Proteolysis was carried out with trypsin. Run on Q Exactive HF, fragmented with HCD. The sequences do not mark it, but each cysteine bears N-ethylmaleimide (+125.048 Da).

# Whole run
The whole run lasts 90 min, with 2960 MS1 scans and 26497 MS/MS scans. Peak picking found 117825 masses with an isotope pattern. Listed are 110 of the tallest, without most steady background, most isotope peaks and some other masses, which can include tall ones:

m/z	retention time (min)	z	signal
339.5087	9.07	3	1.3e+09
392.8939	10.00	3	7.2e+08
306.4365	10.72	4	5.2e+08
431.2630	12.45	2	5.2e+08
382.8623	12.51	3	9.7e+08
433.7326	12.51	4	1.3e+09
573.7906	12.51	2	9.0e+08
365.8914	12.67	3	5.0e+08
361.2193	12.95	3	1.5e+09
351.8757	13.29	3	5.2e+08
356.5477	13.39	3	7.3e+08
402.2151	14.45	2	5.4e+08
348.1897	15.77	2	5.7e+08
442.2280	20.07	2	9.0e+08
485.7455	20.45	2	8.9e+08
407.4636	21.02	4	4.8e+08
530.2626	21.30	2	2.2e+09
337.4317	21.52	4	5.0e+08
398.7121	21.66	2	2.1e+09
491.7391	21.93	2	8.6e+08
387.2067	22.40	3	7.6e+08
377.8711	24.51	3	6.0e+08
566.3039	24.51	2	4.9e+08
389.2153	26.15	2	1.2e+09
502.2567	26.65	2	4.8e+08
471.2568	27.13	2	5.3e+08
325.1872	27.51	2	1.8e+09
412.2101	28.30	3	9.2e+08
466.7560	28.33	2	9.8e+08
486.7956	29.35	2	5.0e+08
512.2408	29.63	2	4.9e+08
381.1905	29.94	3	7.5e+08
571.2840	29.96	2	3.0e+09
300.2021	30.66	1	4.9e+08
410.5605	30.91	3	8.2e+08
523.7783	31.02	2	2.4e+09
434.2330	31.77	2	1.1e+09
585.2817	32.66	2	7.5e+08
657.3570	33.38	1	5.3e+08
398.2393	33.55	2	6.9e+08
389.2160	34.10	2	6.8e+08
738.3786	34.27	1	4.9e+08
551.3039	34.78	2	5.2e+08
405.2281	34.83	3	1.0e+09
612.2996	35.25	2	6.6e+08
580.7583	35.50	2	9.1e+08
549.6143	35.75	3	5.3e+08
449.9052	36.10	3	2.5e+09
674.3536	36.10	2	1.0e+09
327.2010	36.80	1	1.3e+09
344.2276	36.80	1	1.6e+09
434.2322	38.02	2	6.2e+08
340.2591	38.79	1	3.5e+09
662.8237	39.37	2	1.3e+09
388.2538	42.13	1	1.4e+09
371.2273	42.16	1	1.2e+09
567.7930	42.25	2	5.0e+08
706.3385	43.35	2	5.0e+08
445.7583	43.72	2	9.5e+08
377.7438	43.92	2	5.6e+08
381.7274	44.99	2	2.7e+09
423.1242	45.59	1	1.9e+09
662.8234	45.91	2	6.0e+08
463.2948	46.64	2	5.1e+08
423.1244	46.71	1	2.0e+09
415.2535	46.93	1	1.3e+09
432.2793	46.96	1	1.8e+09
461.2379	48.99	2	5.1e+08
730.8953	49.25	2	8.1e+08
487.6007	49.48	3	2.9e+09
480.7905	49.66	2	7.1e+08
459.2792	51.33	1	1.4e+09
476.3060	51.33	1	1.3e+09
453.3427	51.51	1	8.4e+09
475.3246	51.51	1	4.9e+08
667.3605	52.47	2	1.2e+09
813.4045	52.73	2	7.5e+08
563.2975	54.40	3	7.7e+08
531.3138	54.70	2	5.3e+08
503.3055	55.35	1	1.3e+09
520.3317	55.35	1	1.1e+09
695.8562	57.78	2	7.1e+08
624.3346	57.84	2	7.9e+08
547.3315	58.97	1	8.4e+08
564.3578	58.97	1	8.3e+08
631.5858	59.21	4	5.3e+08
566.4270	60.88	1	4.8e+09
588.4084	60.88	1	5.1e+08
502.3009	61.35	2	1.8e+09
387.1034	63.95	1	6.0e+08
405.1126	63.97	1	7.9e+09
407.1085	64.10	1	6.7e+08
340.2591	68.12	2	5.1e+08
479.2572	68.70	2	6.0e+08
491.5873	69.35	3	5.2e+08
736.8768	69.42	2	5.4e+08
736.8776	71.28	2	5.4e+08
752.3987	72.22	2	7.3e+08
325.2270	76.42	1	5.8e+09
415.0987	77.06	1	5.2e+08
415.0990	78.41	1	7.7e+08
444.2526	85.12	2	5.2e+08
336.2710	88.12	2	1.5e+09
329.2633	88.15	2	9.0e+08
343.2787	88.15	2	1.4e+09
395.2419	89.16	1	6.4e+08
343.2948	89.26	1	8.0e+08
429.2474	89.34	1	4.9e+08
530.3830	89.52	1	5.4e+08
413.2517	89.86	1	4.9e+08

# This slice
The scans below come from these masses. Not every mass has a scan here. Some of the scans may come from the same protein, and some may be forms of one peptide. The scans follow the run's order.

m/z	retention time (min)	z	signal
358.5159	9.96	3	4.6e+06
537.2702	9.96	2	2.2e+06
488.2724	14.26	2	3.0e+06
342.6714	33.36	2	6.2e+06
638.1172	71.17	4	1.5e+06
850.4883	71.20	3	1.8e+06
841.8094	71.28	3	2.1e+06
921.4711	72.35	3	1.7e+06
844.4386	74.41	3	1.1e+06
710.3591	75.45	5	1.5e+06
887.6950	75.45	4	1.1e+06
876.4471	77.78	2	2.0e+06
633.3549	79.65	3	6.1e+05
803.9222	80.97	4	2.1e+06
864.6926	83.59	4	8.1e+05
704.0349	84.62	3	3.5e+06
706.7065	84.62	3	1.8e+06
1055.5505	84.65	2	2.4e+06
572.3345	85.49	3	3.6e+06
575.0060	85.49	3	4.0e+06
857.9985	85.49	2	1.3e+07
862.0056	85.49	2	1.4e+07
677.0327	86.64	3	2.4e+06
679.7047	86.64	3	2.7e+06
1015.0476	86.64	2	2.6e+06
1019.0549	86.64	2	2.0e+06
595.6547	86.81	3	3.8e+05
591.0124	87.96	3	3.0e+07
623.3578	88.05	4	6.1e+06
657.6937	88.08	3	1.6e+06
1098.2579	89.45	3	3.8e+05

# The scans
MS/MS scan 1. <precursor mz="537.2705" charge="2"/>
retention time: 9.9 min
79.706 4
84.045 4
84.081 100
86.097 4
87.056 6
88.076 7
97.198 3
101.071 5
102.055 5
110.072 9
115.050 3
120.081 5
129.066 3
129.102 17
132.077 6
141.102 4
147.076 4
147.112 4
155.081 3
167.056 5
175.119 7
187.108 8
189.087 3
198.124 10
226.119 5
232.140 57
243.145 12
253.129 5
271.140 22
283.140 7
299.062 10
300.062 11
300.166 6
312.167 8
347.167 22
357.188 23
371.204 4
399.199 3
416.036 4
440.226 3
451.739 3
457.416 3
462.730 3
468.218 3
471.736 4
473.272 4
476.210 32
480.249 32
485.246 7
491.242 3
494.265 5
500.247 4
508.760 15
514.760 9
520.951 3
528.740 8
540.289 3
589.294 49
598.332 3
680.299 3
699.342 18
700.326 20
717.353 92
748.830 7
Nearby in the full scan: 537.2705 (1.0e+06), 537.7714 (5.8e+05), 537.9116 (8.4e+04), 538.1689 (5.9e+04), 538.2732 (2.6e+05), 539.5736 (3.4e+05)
Peptide: ERAQLEDGR
Est. probability: 95%
Alternative assignments: nothing close
Explained peaks: 84.045 -> imm E-H2O | 86.097 -> imm L/I | 101.071 -> imm Q | 102.055 -> a1 | 175.119 -> y1 | 232.140 -> y2 | 347.167 -> y3 | 357.188 -> b3 | 468.218 -> b4-NH3 | 476.210 -> y4 | 485.246 -> b4 | 589.294 -> y5 | 598.332 -> b5 | 699.342 -> y6-H2O | 700.326 -> y6-NH3 | 717.353 -> y6

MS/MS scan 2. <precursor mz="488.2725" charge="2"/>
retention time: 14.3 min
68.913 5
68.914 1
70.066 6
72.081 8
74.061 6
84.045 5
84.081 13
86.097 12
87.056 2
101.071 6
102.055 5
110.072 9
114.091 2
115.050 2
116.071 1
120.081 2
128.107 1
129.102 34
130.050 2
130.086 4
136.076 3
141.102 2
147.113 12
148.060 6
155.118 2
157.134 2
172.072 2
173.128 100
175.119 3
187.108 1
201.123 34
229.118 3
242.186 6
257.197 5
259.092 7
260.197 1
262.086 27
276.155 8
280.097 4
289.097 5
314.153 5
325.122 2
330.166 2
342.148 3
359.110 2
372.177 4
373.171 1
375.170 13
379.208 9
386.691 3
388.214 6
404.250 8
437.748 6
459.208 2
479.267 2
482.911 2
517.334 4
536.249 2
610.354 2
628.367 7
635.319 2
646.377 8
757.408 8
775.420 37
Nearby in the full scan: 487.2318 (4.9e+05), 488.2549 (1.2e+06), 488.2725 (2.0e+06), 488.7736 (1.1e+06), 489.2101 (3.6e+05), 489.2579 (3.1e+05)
Peptide: LSEEIEKK
Est. probability: 65%
Alternative assignments: ISEELKEK (10%)
More than one sequence is compatible with the scan.
Explained peaks for the first candidate: 84.045 -> imm E-H2O | 84.081 -> imm K-NH3 | 86.097 -> imm L/I | 102.055 -> imm E | 129.102 -> y1-H2O | 130.086 -> y1-NH3 | 147.113 -> y1 | 173.128 -> a2 | 201.123 -> b2 | 257.197 -> y2-H2O | 259.092 -> internal-EE | 330.166 -> b3 | 372.177 -> internal-EEI | 379.208 -> y6-H2O(2+) | 388.214 -> y6(2+) | 404.250 -> y3 | 459.208 -> b4 | 479.267 -> precursor-H2O(2+) | 517.334 -> y4 | 628.367 -> y5-H2O | 646.377 -> y5 | 757.408 -> y6-H2O | 775.420 -> y6

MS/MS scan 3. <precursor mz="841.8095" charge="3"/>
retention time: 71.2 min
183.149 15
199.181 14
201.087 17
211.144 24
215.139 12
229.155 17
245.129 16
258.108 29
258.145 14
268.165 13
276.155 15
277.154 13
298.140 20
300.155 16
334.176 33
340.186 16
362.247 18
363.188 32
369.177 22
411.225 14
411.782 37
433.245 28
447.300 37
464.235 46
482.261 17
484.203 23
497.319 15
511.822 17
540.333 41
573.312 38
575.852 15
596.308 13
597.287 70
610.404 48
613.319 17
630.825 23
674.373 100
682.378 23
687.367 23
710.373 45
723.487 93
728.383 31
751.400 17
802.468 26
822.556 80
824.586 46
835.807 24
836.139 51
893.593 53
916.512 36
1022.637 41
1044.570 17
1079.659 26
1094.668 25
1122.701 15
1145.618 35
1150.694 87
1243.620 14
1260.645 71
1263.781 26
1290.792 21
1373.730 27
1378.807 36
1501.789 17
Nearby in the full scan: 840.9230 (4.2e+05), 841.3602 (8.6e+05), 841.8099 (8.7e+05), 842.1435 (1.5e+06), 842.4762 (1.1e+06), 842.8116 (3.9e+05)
Peptide: RLNIIIVAEGAIDTQNKPITSEK
Est. probability: 99%
Alternative assignments: nothing close
Explained peaks: 183.149 -> internal-PI-CO | 201.087 -> internal-AE | 211.144 -> internal-PI | 215.139 -> internal-IT | 258.108 -> internal-AEG | 258.145 -> y2-H2O | 276.155 -> y2 | 300.155 -> internal-VAE | 362.247 -> b6(2+) | 363.188 -> y3 | 411.782 -> b7(2+) | 447.300 -> b8(2+) | 464.235 -> y4 | 497.319 -> b4 | 511.822 -> b9(2+) | 540.333 -> b10(2+) | 573.312 -> y10(2+) | 575.852 -> b11(2+) | 610.404 -> b5 | 630.825 -> y11(2+) | 674.373 -> y6 | 687.367 -> y12(2+) | 723.487 -> b6 | 751.400 -> y14(2+) | 802.468 -> y7 | 822.556 -> b7 | 835.807 -> precursor-H2O(3+) | 836.139 -> precursor-NH3(3+) | 893.593 -> b8 | 916.512 -> y8 | 1022.637 -> b9 | 1044.570 -> y9 | 1079.659 -> b10 | 1122.701 -> a11 | 1145.618 -> y10 | 1150.694 -> b11 | 1243.620 -> y11-NH3 | 1260.645 -> y11 | 1263.781 -> b12 | 1373.730 -> y12 | 1378.807 -> b13 | 1501.789 -> y14

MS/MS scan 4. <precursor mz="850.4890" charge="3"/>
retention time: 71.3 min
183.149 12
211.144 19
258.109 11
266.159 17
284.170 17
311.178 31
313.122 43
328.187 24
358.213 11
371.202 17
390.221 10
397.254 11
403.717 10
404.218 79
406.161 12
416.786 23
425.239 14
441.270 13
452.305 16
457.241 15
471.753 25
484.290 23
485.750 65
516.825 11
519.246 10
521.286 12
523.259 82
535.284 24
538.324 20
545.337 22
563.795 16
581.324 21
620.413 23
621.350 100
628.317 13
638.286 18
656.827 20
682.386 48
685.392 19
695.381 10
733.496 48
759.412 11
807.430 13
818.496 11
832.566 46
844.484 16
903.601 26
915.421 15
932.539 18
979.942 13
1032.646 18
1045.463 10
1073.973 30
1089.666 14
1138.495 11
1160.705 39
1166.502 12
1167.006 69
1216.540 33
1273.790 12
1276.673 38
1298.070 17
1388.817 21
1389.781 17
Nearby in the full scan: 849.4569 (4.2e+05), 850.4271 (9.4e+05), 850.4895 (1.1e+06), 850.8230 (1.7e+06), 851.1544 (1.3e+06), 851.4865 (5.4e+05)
Peptide: R[+10.0083]LNIIIVAEGAIDTQNK[+8.0142]PITSEK[+8.0142]
Est. probability: 99%
Alternative assignments: nothing close
Explained peaks: 258.109 -> internal-AEG | 266.159 -> y2-H2O | 284.170 -> y2 | 371.202 -> y3 | 416.786 -> b7(2+) | 452.305 -> b8(2+) | 516.825 -> b9(2+) | 545.337 -> b10(2+) | 581.324 -> y10(2+) | 620.413 -> b5 | 682.386 -> y6 | 695.381 -> y12(2+) | 733.496 -> b6 | 759.412 -> y14(2+) | 818.496 -> y7 | 832.566 -> b7 | 844.484 -> precursor-H2O(3+) | 903.601 -> b8 | 932.539 -> y8 | 1032.646 -> b9 | 1089.666 -> b10 | 1160.705 -> b11 | 1273.790 -> b12 | 1276.673 -> y11 | 1388.817 -> b13

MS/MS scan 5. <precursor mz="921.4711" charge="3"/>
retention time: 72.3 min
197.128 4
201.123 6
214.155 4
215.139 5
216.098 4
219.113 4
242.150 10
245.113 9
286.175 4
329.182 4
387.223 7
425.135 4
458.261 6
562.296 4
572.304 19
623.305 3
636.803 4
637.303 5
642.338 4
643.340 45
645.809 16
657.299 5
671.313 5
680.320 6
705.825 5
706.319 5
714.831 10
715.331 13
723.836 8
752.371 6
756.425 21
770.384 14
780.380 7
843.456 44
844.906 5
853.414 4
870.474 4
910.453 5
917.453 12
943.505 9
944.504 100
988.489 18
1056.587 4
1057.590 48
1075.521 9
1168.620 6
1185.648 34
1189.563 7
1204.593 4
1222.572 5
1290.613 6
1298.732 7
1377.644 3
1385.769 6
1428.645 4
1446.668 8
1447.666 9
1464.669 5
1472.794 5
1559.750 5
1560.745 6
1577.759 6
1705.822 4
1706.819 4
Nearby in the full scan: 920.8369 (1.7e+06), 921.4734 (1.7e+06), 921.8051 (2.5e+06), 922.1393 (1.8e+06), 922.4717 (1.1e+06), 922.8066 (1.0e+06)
Peptide: FAAEHTIFASNTSSLQITSIANATTR[+10.0083]
Est. probability: 99%
Alternative assignments: nothing close
Explained peaks: 197.128 -> internal-TI-H2O | 201.123 -> internal-SL | 214.155 -> internal-LQ-CO | 215.139 -> internal-TI | 216.098 -> internal-NT | 219.113 -> b2 | 242.150 -> internal-LQ | 286.175 -> y2 | 329.182 -> internal-SLQ | 387.223 -> y3 | 458.261 -> y4 | 572.304 -> y5 | 636.803 -> b12-H2O(2+) | 637.303 -> b12-NH3(2+) | 643.340 -> y6 | 645.809 -> b12(2+) | 657.299 -> b6 | 680.320 -> b13-H2O(2+) | 723.836 -> b14-H2O(2+) | 752.371 -> b7-H2O | 756.425 -> y7 | 770.384 -> b7 | 780.380 -> b15-H2O(2+) | 843.456 -> y8 | 844.906 -> b16-NH3(2+) | 853.414 -> b16(2+) | 917.453 -> b8 | 944.504 -> y9 | 988.489 -> b9 | 1057.590 -> y10 | 1075.521 -> b10 | 1168.620 -> y11-NH3 | 1185.648 -> y11 | 1189.563 -> b11 | 1290.613 -> b12 | 1298.732 -> y12 | 1377.644 -> b13 | 1385.769 -> y13 | 1446.668 -> b14-H2O | 1447.666 -> b14-H2O M+1 | 1464.669 -> b14 | 1472.794 -> y14 | 1559.750 -> b15-H2O | 1560.745 -> b15-NH3 | 1577.759 -> b15 | 1705.822 -> b16 | 1706.819 -> b16 M+1

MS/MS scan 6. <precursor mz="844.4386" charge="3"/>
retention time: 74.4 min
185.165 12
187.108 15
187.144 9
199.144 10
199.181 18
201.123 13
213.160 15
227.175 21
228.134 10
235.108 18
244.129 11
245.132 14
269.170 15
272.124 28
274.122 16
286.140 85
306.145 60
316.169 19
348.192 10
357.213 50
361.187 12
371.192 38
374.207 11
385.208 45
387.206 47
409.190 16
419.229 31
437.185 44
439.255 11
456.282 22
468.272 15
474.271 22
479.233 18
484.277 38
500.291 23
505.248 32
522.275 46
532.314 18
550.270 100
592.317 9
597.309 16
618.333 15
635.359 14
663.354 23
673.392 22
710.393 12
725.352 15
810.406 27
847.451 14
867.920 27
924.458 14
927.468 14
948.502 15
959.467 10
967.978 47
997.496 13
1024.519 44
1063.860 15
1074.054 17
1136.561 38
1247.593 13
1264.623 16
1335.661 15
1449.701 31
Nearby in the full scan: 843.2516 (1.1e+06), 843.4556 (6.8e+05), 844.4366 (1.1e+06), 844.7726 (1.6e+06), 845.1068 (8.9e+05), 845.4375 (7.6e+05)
Peptide: IGDVVLSIDGINAQGMTHLEAQNK[+8.0142]
Est. probability: 99%
Alternative assignments: nothing close
Explained peaks: 269.170 -> y2 | 272.124 -> internal-GDV | 286.140 -> b3 | 357.213 -> a4 | 371.192 -> internal-GDVV | 385.208 -> b4 | 456.282 -> a5 | 484.277 -> b5 | 597.309 -> y5 | 710.393 -> y6 | 725.352 -> y13(2+) | 810.406 -> y15(2+) | 847.451 -> y7 | 867.920 -> y16(2+) | 924.458 -> y17(2+) | 948.502 -> y8 | 959.467 -> y18-NH3(2+) | 967.978 -> y18(2+) | 1024.519 -> y19(2+) | 1074.054 -> y20(2+) | 1136.561 -> y10 | 1247.593 -> y11-NH3 | 1264.623 -> y11 | 1335.661 -> y12 | 1449.701 -> y13

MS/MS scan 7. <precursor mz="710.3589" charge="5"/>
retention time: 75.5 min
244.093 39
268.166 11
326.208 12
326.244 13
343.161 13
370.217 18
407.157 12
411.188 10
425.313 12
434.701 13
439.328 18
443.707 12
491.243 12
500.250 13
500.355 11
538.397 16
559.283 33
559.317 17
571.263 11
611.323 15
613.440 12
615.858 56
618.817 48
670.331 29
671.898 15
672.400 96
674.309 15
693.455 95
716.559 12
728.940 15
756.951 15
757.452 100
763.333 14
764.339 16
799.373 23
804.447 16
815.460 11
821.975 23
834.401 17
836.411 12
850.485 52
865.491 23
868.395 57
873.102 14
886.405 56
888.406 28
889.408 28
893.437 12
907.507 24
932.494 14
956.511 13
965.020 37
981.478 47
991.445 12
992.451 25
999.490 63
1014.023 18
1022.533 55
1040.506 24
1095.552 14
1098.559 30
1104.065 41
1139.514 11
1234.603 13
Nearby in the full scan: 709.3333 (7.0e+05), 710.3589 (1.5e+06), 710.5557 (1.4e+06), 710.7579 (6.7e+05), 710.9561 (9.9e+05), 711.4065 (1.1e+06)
Peptide: FAHTNVESLVNEYDDNGEGIILFR[+10.0083]PSHLTNK[+8.0142]
Est. probability: 99%
Alternative assignments: nothing close
Explained peaks: 244.093 -> internal-NE | 343.161 -> internal-NVE | 370.217 -> y3 | 407.157 -> internal-NEY | 434.701 -> b8-H2O(2+) | 443.707 -> b8(2+) | 491.243 -> b9-H2O(2+) | 500.250 -> b9(2+) | 559.317 -> y9(2+) | 571.263 -> b5 | 615.858 -> y10(2+) | 670.331 -> b6 | 672.400 -> y11(2+) | 728.940 -> y12(2+) | 757.452 -> y13(2+) | 799.373 -> b7 | 804.447 -> y7 | 821.975 -> y14(2+) | 850.485 -> y15(2+) | 868.395 -> b8-H2O | 886.405 -> b8 | 907.507 -> y16(2+) | 956.511 -> y17-NH3(2+) | 965.020 -> y17(2+) | 981.478 -> b9-H2O | 999.490 -> b9 | 1014.023 -> y18-NH3(2+) | 1022.533 -> y18(2+) | 1095.552 -> y19-NH3(2+) | 1098.559 -> b10 | 1104.065 -> y19(2+)

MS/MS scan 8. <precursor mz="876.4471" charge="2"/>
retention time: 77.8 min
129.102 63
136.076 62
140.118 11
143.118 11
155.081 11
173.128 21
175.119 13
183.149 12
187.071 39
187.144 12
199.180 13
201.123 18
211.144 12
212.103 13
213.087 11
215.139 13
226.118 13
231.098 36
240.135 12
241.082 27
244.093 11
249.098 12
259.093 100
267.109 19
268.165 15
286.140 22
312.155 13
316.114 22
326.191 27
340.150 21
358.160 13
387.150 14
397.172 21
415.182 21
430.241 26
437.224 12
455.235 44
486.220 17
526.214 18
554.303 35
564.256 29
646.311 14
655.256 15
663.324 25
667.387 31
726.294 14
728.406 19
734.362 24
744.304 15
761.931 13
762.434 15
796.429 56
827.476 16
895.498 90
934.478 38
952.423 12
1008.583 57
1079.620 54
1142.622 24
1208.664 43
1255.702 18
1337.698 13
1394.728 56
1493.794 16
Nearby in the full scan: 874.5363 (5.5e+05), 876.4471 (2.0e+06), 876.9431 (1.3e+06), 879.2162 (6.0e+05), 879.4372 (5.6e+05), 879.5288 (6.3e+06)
Peptide: EEVGEEAIVELVENGK[+8.0142]
Est. probability: 99%
Alternative assignments: nothing close
Explained peaks: 187.071 -> internal-GE | 231.098 -> a2 | 241.082 -> b2-H2O | 244.093 -> internal-EN | 259.093 -> b2 | 286.140 -> internal-EVG | 316.114 -> internal-GEE | 326.191 -> y3 | 340.150 -> b3-H2O | 358.160 -> b3 | 387.150 -> internal-GEEA | 397.172 -> b4-H2O | 415.182 -> b4 | 437.224 -> y4-H2O | 455.235 -> y4 | 526.214 -> b5-H2O | 554.303 -> y5 | 655.256 -> b6-H2O | 667.387 -> y6 | 726.294 -> b7-H2O | 744.304 -> b7 | 796.429 -> y7 | 895.498 -> y8 | 1008.583 -> y9 | 1079.620 -> y10 | 1208.664 -> y11 | 1337.698 -> y12 | 1394.728 -> y13 | 1493.794 -> y14

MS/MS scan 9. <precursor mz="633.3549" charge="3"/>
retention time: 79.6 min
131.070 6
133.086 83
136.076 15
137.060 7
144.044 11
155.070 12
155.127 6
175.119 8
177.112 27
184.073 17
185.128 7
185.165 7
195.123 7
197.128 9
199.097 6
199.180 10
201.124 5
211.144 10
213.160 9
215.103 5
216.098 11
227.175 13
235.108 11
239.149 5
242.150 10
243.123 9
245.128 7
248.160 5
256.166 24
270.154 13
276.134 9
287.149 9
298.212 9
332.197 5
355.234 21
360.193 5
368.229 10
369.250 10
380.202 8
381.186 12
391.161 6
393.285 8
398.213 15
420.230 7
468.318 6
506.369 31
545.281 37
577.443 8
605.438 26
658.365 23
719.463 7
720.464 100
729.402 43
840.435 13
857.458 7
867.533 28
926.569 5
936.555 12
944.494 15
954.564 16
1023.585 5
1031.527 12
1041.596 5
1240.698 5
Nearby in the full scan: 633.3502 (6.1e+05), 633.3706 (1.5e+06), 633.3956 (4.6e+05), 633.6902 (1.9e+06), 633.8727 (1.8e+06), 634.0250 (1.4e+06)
Peptide: R[+10.0083]LLLVDFSSQALFQDK[+8.0142]
Est. probability: 99%
Alternative assignments: nothing close
Explained peaks: 155.127 -> y1 | 185.128 -> internal-AL | 185.165 -> internal-LV-CO | 199.180 -> internal-LL-CO | 213.160 -> internal-LV | 215.103 -> internal-VD | 216.098 -> internal-SQ | 227.175 -> internal-LL | 235.108 -> internal-FS | 270.154 -> y2 | 276.134 -> internal-FQ | 332.197 -> internal-ALF | 380.202 -> y3-H2O | 381.186 -> y3-NH3 | 391.161 -> internal-FQD | 393.285 -> b3 | 398.213 -> y3 | 420.230 -> y7-H2O(2+) | 506.369 -> b4 | 545.281 -> y4 | 577.443 -> a5 | 605.438 -> b5 | 658.365 -> y5 | 720.464 -> b6 | 729.402 -> y6 | 840.435 -> y7-NH3 | 857.458 -> y7 | 867.533 -> b7 | 926.569 -> a8 | 936.555 -> b8-H2O | 944.494 -> y8 | 954.564 -> b8 | 1023.585 -> b9-H2O | 1031.527 -> y9 | 1041.596 -> b9 | 1240.698 -> b11

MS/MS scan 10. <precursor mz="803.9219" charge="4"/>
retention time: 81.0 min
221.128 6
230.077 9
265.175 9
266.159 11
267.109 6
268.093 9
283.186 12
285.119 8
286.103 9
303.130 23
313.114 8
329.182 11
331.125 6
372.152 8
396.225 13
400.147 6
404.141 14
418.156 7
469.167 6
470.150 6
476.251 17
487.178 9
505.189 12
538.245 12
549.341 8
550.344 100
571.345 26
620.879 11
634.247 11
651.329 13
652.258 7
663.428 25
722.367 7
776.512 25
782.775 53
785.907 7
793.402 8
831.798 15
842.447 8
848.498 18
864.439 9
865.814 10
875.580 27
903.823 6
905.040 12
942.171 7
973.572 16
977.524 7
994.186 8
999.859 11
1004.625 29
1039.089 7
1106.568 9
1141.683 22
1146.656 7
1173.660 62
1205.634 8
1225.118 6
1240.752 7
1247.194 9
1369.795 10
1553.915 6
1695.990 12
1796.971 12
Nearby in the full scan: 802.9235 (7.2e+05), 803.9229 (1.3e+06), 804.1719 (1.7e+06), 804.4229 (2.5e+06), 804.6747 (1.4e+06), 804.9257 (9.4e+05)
Peptide: SQSSNDTFPTAMHIAAAIEVHEVLLPGLQK[+8.0142]
Est. probability: 99%
Alternative assignments: nothing close
Explained peaks: 230.077 -> internal-ND | 265.175 -> y2-H2O | 266.159 -> y2-NH3 | 267.109 -> internal-HE | 283.186 -> y2 | 285.119 -> b3-H2O | 286.103 -> b3-NH3 | 303.130 -> b3 | 313.114 -> internal-NDT-H2O | 331.125 -> internal-NDT | 372.152 -> b4-H2O | 396.225 -> internal-PGLQ | 404.141 -> internal-SSND | 418.156 -> internal-SNDT | 487.178 -> b5-NH3 | 538.245 -> internal-PTAMH | 550.344 -> y5 | 571.345 -> y10(2+) | 620.879 -> y11(2+) | 651.329 -> internal-PTAMHI | 663.428 -> y6 | 776.512 -> y7 | 782.775 -> y22(3+) | 831.798 -> y23(3+) | 848.498 -> y16(2+) | 875.580 -> y8 | 903.823 -> y25(3+) | 905.040 -> y17(2+) | 973.572 -> y18(2+) | 999.859 -> y28(3+) | 1004.625 -> y9 | 1039.089 -> y19(2+) | 1141.683 -> y10 | 1173.660 -> y22(2+) | 1240.752 -> y11 | 1247.194 -> y23(2+) | 1369.795 -> y12 | 1553.915 -> y14 | 1695.990 -> y16

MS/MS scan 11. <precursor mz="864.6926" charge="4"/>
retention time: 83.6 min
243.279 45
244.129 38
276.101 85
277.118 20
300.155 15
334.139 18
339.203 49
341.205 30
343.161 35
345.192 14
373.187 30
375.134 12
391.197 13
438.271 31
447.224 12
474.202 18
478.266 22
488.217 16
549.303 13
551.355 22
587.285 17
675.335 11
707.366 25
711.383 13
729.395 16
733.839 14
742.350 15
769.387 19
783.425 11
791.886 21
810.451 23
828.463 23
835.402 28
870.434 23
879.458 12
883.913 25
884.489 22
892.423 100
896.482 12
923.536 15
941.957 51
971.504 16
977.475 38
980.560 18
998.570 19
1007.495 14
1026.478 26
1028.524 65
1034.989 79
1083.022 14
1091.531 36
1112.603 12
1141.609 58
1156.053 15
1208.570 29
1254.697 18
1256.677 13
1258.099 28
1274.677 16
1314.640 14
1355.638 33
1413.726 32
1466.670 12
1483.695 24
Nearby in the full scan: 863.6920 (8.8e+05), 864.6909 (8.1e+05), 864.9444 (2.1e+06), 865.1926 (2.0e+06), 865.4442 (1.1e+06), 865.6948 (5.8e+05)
Peptide: AATFPLQVLGFEIDAVNSVQFSNHTGYAHWK[+8.0142]
Est. probability: 90%
Alternative assignments: nothing close
Explained peaks: 244.129 -> b3 | 277.118 -> internal-FE | 300.155 -> internal-IDA | 334.139 -> internal-GFE | 339.203 -> internal-PLQ | 341.205 -> y2 | 373.187 -> b4-H2O | 391.197 -> b4 | 438.271 -> internal-PLQV | 447.224 -> internal-LGFE | 478.266 -> y3 | 549.303 -> y4 | 551.355 -> internal-PLQVL | 711.383 -> b7-H2O | 729.395 -> b7 | 733.839 -> y12-NH3(2+) | 742.350 -> y12(2+) | 769.387 -> y6 | 791.886 -> y13(2+) | 810.451 -> b8-H2O | 828.463 -> b8 | 835.402 -> y14(2+) | 870.434 -> y7 | 883.913 -> y15-NH3(2+) | 892.423 -> y15(2+) | 923.536 -> b9-H2O | 941.957 -> y16(2+) | 977.475 -> y17(2+) | 980.560 -> b10-H2O | 998.570 -> b10 | 1007.495 -> y8 | 1026.478 -> y18-NH3(2+) | 1034.989 -> y18(2+) | 1083.022 -> y19-NH3(2+) | 1091.531 -> y19(2+) | 1156.053 -> y20(2+) | 1208.570 -> y10 | 1256.677 -> b12-H2O | 1258.099 -> y22(2+) | 1274.677 -> b12 | 1314.640 -> y23(2+) | 1355.638 -> y11 | 1466.670 -> y12-NH3 | 1483.695 -> y12

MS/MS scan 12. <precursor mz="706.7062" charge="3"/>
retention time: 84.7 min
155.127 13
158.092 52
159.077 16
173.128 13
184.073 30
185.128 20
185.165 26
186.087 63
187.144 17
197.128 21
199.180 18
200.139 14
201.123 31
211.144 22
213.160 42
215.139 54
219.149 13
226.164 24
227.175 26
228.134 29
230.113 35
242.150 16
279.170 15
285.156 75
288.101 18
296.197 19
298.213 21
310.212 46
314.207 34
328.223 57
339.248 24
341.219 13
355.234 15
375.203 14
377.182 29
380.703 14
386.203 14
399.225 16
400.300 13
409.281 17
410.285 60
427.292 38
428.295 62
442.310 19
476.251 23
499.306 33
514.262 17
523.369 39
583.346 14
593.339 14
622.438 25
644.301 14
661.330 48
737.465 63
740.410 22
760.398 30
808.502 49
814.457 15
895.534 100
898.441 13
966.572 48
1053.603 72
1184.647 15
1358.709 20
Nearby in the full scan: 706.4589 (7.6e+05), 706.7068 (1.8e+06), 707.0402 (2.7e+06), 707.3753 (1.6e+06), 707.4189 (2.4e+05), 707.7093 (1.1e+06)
Peptide: NAVTQFVSSMSASADVLALAK[+8.0142]
Est. probability: 99%
Alternative assignments: nothing close
Explained peaks: 155.127 -> y1 | 158.092 -> a2 | 159.077 -> internal-SA | 173.128 -> internal-VT-CO | 185.128 -> internal-LA | 185.165 -> internal-VL-CO | 186.087 -> b2 | 201.123 -> internal-VT | 213.160 -> internal-VL | 226.164 -> y2 | 230.113 -> internal-TQ | 285.156 -> b3 | 298.213 -> internal-LAL | 339.248 -> y3 | 375.203 -> internal-QFV | 377.182 -> internal-TQF | 386.203 -> b4 | 399.225 -> internal-ADVL | 410.285 -> y4 | 476.251 -> internal-VTQF | 514.262 -> b5 | 523.369 -> y5 | 622.438 -> y6 | 644.301 -> b6-NH3 | 661.330 -> b6 | 737.465 -> y7 | 760.398 -> b7 | 808.502 -> y8 | 895.534 -> y9 | 966.572 -> y10 | 1053.603 -> y11 | 1184.647 -> y12 | 1358.709 -> y14

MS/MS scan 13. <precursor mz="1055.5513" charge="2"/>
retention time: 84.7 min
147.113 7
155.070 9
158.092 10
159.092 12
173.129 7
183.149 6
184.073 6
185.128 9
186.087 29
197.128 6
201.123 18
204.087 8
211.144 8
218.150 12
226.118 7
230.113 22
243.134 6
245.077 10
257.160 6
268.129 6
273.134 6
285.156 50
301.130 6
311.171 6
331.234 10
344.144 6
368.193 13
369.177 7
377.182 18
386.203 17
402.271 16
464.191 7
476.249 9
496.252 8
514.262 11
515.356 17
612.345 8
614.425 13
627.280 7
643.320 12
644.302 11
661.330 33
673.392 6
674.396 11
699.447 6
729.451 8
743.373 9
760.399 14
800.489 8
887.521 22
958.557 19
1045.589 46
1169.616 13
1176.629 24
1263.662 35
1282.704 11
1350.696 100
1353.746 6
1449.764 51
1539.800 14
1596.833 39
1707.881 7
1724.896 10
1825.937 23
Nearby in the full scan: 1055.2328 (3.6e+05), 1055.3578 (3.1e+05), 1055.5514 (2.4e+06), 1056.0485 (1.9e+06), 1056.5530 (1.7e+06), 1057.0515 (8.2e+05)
Compared with scan 12, the neutral mass is about 8.01 Da lighter. Recurring here: that scan's b2, b3, b4, b5, b6 and b7. Moved by the same mass: that scan's y1 to 147.113, y2 to 218.150, y3 to 331.234, y4 to 402.271, y5 to 515.356.
Peptide: NAVTQFVSSMSASADVLALAK
Est. probability: 99%
Alternative assignments: nothing close
Explained peaks: 147.113 -> y1 | 158.092 -> a2 | 185.128 -> internal-LA | 186.087 -> b2 | 201.123 -> y2-NH3 | 218.150 -> y2 | 230.113 -> internal-TQ | 257.160 -> a3 | 268.129 -> b3-NH3 | 285.156 -> b3 | 331.234 -> y3 | 368.193 -> b4-H2O | 369.177 -> b4-NH3 | 377.182 -> internal-TQF | 386.203 -> b4 | 402.271 -> y4 | 476.249 -> internal-VTQF | 496.252 -> b5-H2O | 514.262 -> b5 | 515.356 -> y5 | 614.425 -> y6 | 643.320 -> b6-H2O | 644.302 -> b6-NH3 | 661.330 -> b6 | 729.451 -> y7 | 743.373 -> b7-NH3 | 760.399 -> b7 | 800.489 -> y8 | 887.521 -> y9 | 958.557 -> y10 | 1045.589 -> y11 | 1176.629 -> y12 | 1263.662 -> y13 | 1350.696 -> y14 | 1449.764 -> y15 | 1596.833 -> y16 | 1724.896 -> y17 | 1825.937 -> y18

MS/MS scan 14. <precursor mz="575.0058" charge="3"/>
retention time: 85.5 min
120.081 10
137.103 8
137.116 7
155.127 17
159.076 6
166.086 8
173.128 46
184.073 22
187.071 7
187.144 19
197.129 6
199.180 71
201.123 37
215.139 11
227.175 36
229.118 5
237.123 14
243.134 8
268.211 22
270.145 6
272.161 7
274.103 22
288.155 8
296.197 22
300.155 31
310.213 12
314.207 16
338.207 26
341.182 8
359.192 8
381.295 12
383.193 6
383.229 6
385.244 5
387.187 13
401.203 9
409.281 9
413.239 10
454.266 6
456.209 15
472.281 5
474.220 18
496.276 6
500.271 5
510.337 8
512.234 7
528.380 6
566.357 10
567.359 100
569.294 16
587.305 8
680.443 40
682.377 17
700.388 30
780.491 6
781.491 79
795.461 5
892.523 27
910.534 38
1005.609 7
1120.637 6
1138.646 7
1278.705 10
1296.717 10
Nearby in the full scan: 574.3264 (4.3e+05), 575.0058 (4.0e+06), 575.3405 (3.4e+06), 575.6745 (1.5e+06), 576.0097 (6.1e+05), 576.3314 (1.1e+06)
Peptide: ILSISADIETIGEILK[+8.0142]
Est. probability: 99%
Alternative assignments: nothing close
Explained peaks: 137.116 -> y1-H2O | 155.127 -> y1 | 159.076 -> internal-SA | 173.128 -> internal-LS-CO | 187.071 -> internal-AD | 187.144 -> internal-TI-CO | 197.129 -> internal-TI-H2O | 199.180 -> a2 | 201.123 -> internal-LS | 215.139 -> internal-TI | 227.175 -> b2 | 229.118 -> internal-DI | 243.134 -> internal-IE | 268.211 -> y2 | 270.145 -> internal-SIS-H2O | 272.161 -> internal-ISA | 274.103 -> internal-SAD | 288.155 -> internal-SIS | 296.197 -> b3-H2O | 300.155 -> internal-ADI | 314.207 -> b3 | 359.192 -> internal-SISA | 381.295 -> y3 | 387.187 -> internal-ISAD | 401.203 -> internal-ETIG | 409.281 -> b4-H2O | 413.239 -> internal-IGEI | 510.337 -> y4 | 567.359 -> y5 | 680.443 -> y6 | 682.377 -> b7-H2O | 700.388 -> b7 | 781.491 -> y7 | 795.461 -> b8-H2O | 892.523 -> y8-H2O | 910.534 -> y8 | 1005.609 -> y9-H2O | 1120.637 -> y10-H2O | 1138.646 -> y10 | 1278.705 -> y12-H2O | 1296.717 -> y12

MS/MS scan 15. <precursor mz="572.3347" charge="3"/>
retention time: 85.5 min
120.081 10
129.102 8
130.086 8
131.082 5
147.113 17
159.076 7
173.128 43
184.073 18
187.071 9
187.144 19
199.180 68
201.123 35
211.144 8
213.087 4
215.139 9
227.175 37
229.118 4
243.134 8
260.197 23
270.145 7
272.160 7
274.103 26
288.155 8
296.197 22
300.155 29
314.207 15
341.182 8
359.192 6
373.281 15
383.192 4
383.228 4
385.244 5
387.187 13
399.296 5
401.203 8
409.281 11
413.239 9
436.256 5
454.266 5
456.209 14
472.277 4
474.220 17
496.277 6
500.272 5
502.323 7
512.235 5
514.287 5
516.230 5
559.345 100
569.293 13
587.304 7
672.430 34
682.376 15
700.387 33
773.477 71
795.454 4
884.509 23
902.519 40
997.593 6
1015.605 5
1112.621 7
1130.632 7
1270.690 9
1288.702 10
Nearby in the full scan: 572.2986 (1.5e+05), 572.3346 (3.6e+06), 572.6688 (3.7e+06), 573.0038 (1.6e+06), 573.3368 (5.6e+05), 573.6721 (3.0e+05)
Against scan 14, the neutral mass is about 8.01 Da lighter. Recurring here: that scan's b2, b3 and b7. Moved by the same mass: that scan's y1 to 147.113, y2 to 260.197, y3 to 373.281, y4 to 502.323, y5 to 559.345.
Peptide: ILSISADIETIGEILK
Est. probability: 99%
Alternative assignments: nothing close
Explained peaks: 129.102 -> y1-H2O | 130.086 -> y1-NH3 | 131.082 -> internal-SA-CO | 147.113 -> y1 | 159.076 -> internal-SA | 173.128 -> internal-LS-CO | 187.071 -> internal-AD | 187.144 -> y3(2+) | 199.180 -> a2 | 201.123 -> internal-LS | 215.139 -> internal-TI | 227.175 -> b2 | 229.118 -> internal-DI | 243.134 -> internal-IE | 260.197 -> y2 | 270.145 -> internal-SIS-H2O | 272.160 -> internal-ISA | 274.103 -> internal-SAD | 288.155 -> internal-SIS | 296.197 -> b3-H2O | 300.155 -> internal-ADI | 314.207 -> b3 | 359.192 -> internal-SISA | 373.281 -> y3 | 387.187 -> internal-ISAD | 401.203 -> internal-ETIG | 409.281 -> b4-H2O | 413.239 -> internal-IGEI | 502.323 -> y4 | 559.345 -> y5 | 672.430 -> y6 | 682.376 -> b7-H2O | 700.387 -> b7 | 773.477 -> y7 | 795.454 -> b8-H2O | 884.509 -> y8-H2O | 902.519 -> y8 | 997.593 -> y9-H2O | 1015.605 -> y9 | 1112.621 -> y10-H2O | 1130.632 -> y10 | 1270.690 -> y12-H2O | 1288.702 -> y12

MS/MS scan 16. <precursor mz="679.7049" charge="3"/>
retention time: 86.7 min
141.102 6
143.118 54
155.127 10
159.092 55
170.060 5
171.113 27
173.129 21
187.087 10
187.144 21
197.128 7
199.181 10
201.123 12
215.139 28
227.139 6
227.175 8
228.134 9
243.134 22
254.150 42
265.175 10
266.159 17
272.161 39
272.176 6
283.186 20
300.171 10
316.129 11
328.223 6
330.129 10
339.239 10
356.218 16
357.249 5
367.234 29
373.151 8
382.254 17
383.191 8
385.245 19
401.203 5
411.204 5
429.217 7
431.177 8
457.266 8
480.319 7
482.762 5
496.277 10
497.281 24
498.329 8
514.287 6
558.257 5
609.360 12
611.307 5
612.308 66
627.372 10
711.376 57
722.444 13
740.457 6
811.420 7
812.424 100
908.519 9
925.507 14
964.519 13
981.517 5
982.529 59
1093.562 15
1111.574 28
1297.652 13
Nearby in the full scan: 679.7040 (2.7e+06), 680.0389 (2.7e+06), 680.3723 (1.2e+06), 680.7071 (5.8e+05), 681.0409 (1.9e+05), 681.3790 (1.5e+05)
Peptide: GLTLIELWEGLTVDDVQK[+8.0142]
Est. probability: 99%
Alternative assignments: nothing close
Explained peaks: 143.118 -> a2 | 155.127 -> y1 | 159.092 -> imm W | 171.113 -> b2 | 173.129 -> internal-TV-CO | 187.144 -> internal-LT-CO | 197.128 -> internal-LT-H2O | 199.181 -> internal-LI-CO | 201.123 -> internal-TV | 215.139 -> internal-LT | 227.175 -> internal-LI | 228.134 -> internal-VQ | 243.134 -> internal-IE | 254.150 -> b3-H2O | 265.175 -> y2-H2O | 266.159 -> y2-NH3 | 272.161 -> b3 | 272.176 -> internal-LW-CO | 283.186 -> y2 | 300.171 -> internal-LW | 316.129 -> internal-WE | 328.223 -> internal-LTL | 330.129 -> internal-VDD | 356.218 -> internal-LIE | 357.249 -> a4 | 367.234 -> b4-H2O | 373.151 -> internal-WEG | 382.254 -> y3 | 385.245 -> b4 | 401.203 -> internal-EGLT | 431.177 -> internal-TVDD | 457.266 -> internal-TLIE | 480.319 -> b5-H2O | 482.762 -> y9-H2O(2+) | 497.281 -> y4 | 498.329 -> b5 | 558.257 -> internal-ELWE | 609.360 -> b6-H2O | 612.308 -> y5 | 627.372 -> b6 | 711.376 -> y6 | 722.444 -> b7-H2O | 740.457 -> b7 | 812.424 -> y7 | 908.519 -> b8-H2O | 925.507 -> y8 | 964.519 -> y9-H2O | 982.529 -> y9 | 1093.562 -> y10-H2O | 1111.574 -> y10 | 1297.652 -> y11

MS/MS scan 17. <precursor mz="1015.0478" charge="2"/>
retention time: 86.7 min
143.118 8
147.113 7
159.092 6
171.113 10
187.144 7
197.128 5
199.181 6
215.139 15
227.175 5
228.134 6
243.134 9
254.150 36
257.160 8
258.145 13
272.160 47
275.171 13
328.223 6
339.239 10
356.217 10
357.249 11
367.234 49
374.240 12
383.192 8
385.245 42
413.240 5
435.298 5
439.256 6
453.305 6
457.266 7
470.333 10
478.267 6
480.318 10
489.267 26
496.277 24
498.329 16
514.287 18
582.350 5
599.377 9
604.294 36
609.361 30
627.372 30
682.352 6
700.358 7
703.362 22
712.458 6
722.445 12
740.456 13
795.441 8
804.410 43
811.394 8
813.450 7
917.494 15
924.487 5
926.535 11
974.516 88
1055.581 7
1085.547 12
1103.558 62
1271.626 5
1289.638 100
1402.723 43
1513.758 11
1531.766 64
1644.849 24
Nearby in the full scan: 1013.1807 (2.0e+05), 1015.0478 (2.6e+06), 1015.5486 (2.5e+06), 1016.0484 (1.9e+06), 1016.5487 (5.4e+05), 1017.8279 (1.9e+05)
Compared with scan 16, this peptide measures about 8.01 Da lighter. The peaks in common include that scan's b2, b3, b4, b5, b6 and b7. Moved by the same mass: scan 16's y1 to 147.113, y2 to 275.171, y3 to 374.240, y4 to 489.267, y5 to 604.294.
Peptide: GLTLIELWEGLTVDDVQK
Est. probability: 99%
Alternative assignments: nothing close
Explained peaks: 143.118 -> a2 | 147.113 -> y1 | 159.092 -> imm W | 171.113 -> b2 | 187.144 -> internal-LT-CO | 197.128 -> internal-LT-H2O | 199.181 -> internal-LI-CO | 215.139 -> internal-LT | 227.175 -> internal-LI | 228.134 -> internal-VQ | 243.134 -> internal-IE | 254.150 -> b3-H2O | 257.160 -> y2-H2O | 258.145 -> y2-NH3 | 272.160 -> b3 | 275.171 -> y2 | 328.223 -> internal-LTL | 356.217 -> internal-LIE | 357.249 -> a4 | 367.234 -> b4-H2O | 374.240 -> y3 | 385.245 -> b4 | 457.266 -> internal-TLIE | 470.333 -> a5 | 480.318 -> b5-H2O | 489.267 -> y4 | 498.329 -> b5 | 599.377 -> a6 | 604.294 -> y5 | 609.361 -> b6-H2O | 627.372 -> b6 | 703.362 -> y6 | 712.458 -> a7 | 722.445 -> b7-H2O | 740.456 -> b7 | 804.410 -> y7 | 917.494 -> y8 | 926.535 -> b8 | 974.516 -> y9 | 1055.581 -> b9 | 1085.547 -> y10-H2O | 1103.558 -> y10 | 1271.626 -> y11-H2O | 1289.638 -> y11 | 1402.723 -> y12 | 1513.758 -> y13-H2O | 1531.766 -> y13 | 1644.849 -> y14

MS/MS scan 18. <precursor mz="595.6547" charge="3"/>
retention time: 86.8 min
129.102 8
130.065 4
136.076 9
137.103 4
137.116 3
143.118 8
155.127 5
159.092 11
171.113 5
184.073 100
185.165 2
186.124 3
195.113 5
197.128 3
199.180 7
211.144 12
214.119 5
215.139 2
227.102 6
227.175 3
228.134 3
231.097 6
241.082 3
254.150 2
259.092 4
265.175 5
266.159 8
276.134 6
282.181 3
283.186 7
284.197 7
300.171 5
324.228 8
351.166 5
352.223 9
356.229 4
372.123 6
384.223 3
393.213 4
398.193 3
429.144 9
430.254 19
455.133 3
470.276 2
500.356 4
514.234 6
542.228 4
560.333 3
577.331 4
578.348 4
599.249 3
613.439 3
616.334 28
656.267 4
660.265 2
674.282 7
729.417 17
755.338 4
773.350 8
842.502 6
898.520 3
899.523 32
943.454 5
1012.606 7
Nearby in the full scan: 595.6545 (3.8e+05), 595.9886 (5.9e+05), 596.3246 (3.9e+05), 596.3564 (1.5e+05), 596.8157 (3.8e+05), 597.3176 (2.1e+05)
Peptide: EEMGIGGVLGLLWFQK[+8.0142]
Est. probability: 99%
Alternative assignments: nothing close
Explained peaks: 137.116 -> y1-H2O | 143.118 -> internal-GI-CO | 155.127 -> y1 | 159.092 -> imm W | 171.113 -> internal-GI | 199.180 -> internal-LL-CO | 214.119 -> internal-GGV | 227.175 -> internal-LL | 228.134 -> internal-GIG | 231.097 -> a2 | 241.082 -> b2-H2O | 259.092 -> b2 | 265.175 -> y2-H2O | 266.159 -> y2-NH3 | 276.134 -> internal-FQ | 283.186 -> y2 | 284.197 -> internal-LGL | 300.171 -> internal-LW | 372.123 -> b3-H2O | 429.144 -> b4-H2O | 430.254 -> y3 | 470.276 -> internal-GLLW | 542.228 -> b5-H2O | 599.249 -> b6-H2O | 616.334 -> y4 | 656.267 -> b7-H2O | 674.282 -> b7 | 729.417 -> y5 | 755.338 -> b8-H2O | 773.350 -> b8 | 842.502 -> y6 | 899.523 -> y7 | 943.454 -> b10 | 1012.606 -> y8

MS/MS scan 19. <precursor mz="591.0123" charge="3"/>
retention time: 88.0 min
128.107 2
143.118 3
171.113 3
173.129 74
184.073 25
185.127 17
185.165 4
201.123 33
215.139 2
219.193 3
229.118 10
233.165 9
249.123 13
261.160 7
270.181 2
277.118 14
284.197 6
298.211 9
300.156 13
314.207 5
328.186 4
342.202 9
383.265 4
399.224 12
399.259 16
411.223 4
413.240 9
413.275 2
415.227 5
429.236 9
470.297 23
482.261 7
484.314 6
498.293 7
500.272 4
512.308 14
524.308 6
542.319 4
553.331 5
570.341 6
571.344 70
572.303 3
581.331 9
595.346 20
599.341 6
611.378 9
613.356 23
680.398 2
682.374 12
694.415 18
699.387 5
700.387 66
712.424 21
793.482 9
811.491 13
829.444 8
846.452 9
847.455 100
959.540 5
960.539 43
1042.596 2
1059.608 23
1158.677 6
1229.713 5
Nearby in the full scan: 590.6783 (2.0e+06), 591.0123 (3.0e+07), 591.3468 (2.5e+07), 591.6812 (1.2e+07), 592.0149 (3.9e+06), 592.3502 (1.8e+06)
Peptide: TVLDLAVVLFETATLR[+10.0083]
Est. probability: 99%
Alternative assignments: nothing close
Explained peaks: 143.118 -> internal-AV-CO | 171.113 -> internal-AV | 173.129 -> a2 | 185.127 -> y1 | 201.123 -> b2 | 215.139 -> internal-TL | 229.118 -> internal-LD | 233.165 -> internal-LF-CO | 249.123 -> internal-FE-CO | 261.160 -> internal-LF | 270.181 -> internal-AVV | 277.118 -> internal-FE | 284.197 -> internal-LAV | 298.211 -> y2 | 300.156 -> internal-DLA | 314.207 -> b3 | 328.186 -> internal-VLD | 342.202 -> internal-LDL | 383.265 -> internal-LAVV | 399.224 -> internal-DLAV | 399.259 -> y3 | 411.223 -> b4-H2O | 413.240 -> internal-LDLA | 415.227 -> y7-H2O(2+) | 429.236 -> b4 | 470.297 -> y4 | 524.308 -> b5-H2O | 542.319 -> b5 | 553.331 -> y5-H2O | 571.344 -> y5 | 595.346 -> b6-H2O | 613.356 -> b6 | 682.374 -> y6-H2O | 694.415 -> b7-H2O | 700.387 -> y6 | 712.424 -> b7 | 793.482 -> b8-H2O | 811.491 -> b8 | 829.444 -> y7-H2O | 847.455 -> y7 | 960.539 -> y8 | 1059.608 -> y9 | 1158.677 -> y10 | 1229.713 -> y11

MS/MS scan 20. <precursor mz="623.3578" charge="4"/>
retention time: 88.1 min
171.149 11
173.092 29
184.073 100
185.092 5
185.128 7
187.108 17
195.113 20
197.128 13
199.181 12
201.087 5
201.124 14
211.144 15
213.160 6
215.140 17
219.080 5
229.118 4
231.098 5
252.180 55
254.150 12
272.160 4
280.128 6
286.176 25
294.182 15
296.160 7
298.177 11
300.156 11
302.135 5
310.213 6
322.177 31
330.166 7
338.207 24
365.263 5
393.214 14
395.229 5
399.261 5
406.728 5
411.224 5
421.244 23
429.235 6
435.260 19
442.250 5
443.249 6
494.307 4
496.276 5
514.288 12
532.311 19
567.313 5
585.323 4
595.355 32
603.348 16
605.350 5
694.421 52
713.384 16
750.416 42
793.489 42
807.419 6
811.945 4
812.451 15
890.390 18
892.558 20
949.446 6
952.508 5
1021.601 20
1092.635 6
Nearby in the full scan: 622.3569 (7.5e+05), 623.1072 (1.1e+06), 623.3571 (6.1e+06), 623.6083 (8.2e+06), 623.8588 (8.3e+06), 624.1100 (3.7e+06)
Peptide: TALLDAAGVASLLTTAEVVVTEIPK[+8.0142]
Est. probability: 99%
Alternative assignments: nothing close
Explained peaks: 173.092 -> b2 | 252.180 -> y2 | 254.150 -> internal-ASL-H2O | 272.160 -> internal-ASL | 286.176 -> b3 | 300.156 -> internal-LDA | 302.135 -> internal-TAE | 330.166 -> internal-VTE | 365.263 -> y3 | 399.261 -> b4 | 429.235 -> internal-VVTE | 443.249 -> internal-VTEI | 494.307 -> y4 | 496.276 -> b5-H2O | 514.288 -> b5 | 567.313 -> b6-H2O | 585.323 -> b6 | 595.355 -> y5 | 694.421 -> y6 | 713.384 -> b8 | 793.489 -> y7 | 812.451 -> b9 | 892.558 -> y8 | 952.508 -> b11-H2O | 1021.601 -> y9 | 1092.635 -> y10

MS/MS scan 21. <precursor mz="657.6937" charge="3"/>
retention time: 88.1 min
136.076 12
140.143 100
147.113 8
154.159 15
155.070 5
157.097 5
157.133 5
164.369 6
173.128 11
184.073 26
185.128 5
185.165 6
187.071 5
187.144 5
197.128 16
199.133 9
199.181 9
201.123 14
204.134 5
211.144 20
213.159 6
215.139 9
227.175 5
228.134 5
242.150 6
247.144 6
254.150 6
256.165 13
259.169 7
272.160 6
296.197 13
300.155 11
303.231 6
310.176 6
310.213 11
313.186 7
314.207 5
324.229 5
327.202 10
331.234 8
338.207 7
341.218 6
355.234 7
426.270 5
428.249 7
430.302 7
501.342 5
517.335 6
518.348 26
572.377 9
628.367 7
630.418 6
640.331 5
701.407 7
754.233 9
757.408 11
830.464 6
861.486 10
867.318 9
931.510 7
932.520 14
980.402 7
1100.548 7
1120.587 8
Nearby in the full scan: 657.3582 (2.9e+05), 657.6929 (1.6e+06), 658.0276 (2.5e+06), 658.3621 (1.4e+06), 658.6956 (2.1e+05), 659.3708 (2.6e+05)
Peptide: DALVFVLIDEVESLTAAR[+10.0083]
Est. probability: 90%
Alternative assignments: nothing close
Explained peaks: 185.128 -> y1 | 187.071 -> b2 | 256.165 -> y2 | 272.160 -> a3 | 300.155 -> b3 | 310.176 -> y3-NH3 | 327.202 -> y3 | 428.249 -> y4 | 628.367 -> y6 | 757.408 -> y7 | 1100.548 -> y10

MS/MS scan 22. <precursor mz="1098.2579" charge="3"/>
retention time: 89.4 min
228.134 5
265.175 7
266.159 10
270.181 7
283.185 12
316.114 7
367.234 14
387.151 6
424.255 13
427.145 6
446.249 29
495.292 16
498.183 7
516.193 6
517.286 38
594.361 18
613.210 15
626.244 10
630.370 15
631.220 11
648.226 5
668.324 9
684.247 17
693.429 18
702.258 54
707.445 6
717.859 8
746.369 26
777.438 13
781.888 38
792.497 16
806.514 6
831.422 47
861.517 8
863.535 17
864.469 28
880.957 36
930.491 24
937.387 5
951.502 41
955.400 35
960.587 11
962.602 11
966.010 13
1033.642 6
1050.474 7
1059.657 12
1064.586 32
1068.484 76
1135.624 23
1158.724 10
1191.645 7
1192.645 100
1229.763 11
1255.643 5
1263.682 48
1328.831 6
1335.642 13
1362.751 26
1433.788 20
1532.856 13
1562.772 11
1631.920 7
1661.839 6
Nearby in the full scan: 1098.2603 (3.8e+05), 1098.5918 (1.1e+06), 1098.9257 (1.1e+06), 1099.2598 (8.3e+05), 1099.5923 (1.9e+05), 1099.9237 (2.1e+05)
Peptide: EGEEADAPGVIPGIVGAVVVAVAGAISSFIAYQK[+8.0142]
Est. probability: 99%
Alternative assignments: nothing close
Explained peaks: 228.134 -> internal-VGA | 265.175 -> y2-H2O | 266.159 -> y2-NH3 | 270.181 -> internal-GVI | 283.185 -> y2 | 316.114 -> b3 | 367.234 -> internal-PGVI | 387.151 -> internal-GEEA | 424.255 -> internal-PGIVG | 427.145 -> b4-H2O | 446.249 -> y3 | 495.292 -> internal-PGIVGA | 498.183 -> b5-H2O | 516.193 -> b5 | 517.286 -> y4 | 613.210 -> b6-H2O | 630.370 -> y5 | 631.220 -> b6 | 684.247 -> b7-H2O | 702.258 -> b7 | 777.438 -> y6 | 864.469 -> y7 | 937.387 -> b10-H2O | 951.502 -> y8 | 955.400 -> b10 | 1050.474 -> b11-H2O | 1064.586 -> y9 | 1068.484 -> b11 | 1135.624 -> y10 | 1192.645 -> y11 | 1263.682 -> y12 | 1335.642 -> b14 | 1362.751 -> y13 | 1433.788 -> y14 | 1532.856 -> y15 | 1562.772 -> b17 | 1631.920 -> y16 | 1661.839 -> b18

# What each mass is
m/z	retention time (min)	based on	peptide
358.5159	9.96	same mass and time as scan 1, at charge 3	ERAQLEDGR
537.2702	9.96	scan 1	ERAQLEDGR
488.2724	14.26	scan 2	LSEEIEKK (uncertain)
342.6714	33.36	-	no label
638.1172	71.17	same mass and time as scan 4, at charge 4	R[+10.0083]LNIIIVAEGAIDTQNK[+8.0142]PITSEK[+8.0142]
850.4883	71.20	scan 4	R[+10.0083]LNIIIVAEGAIDTQNK[+8.0142]PITSEK[+8.0142]
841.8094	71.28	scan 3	RLNIIIVAEGAIDTQNKPITSEK
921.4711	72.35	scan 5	FAAEHTIFASNTSSLQITSIANATTR[+10.0083]
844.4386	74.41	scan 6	IGDVVLSIDGINAQGMTHLEAQNK[+8.0142]
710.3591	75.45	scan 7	FAHTNVESLVNEYDDNGEGIILFR[+10.0083]PSHLTNK[+8.0142]
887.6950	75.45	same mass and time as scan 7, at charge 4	FAHTNVESLVNEYDDNGEGIILFR[+10.0083]PSHLTNK[+8.0142]
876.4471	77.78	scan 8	EEVGEEAIVELVENGK[+8.0142]
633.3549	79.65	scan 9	R[+10.0083]LLLVDFSSQALFQDK[+8.0142]
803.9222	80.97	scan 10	SQSSNDTFPTAMHIAAAIEVHEVLLPGLQK[+8.0142]
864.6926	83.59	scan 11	AATFPLQVLGFEIDAVNSVQFSNHTGYAHWK[+8.0142]
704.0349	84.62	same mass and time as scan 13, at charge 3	NAVTQFVSSMSASADVLALAK
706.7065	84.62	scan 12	NAVTQFVSSMSASADVLALAK[+8.0142]
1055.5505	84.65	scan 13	NAVTQFVSSMSASADVLALAK
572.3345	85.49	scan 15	ILSISADIETIGEILK
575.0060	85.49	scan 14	ILSISADIETIGEILK[+8.0142]
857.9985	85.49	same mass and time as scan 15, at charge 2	ILSISADIETIGEILK
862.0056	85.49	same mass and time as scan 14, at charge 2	ILSISADIETIGEILK[+8.0142]
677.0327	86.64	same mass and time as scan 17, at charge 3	GLTLIELWEGLTVDDVQK
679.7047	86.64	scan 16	GLTLIELWEGLTVDDVQK[+8.0142]
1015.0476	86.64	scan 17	GLTLIELWEGLTVDDVQK
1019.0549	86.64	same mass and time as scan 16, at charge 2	GLTLIELWEGLTVDDVQK[+8.0142]
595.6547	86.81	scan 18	EEMGIGGVLGLLWFQK[+8.0142]
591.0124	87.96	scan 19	TVLDLAVVLFETATLR[+10.0083]
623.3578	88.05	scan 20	TALLDAAGVASLLTTAEVVVTEIPK[+8.0142]
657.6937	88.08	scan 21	DALVFVLIDEVESLTAAR[+10.0083]
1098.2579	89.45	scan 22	EGEEADAPGVIPGIVGAVVVAVAGAISSFIAYQK[+8.0142]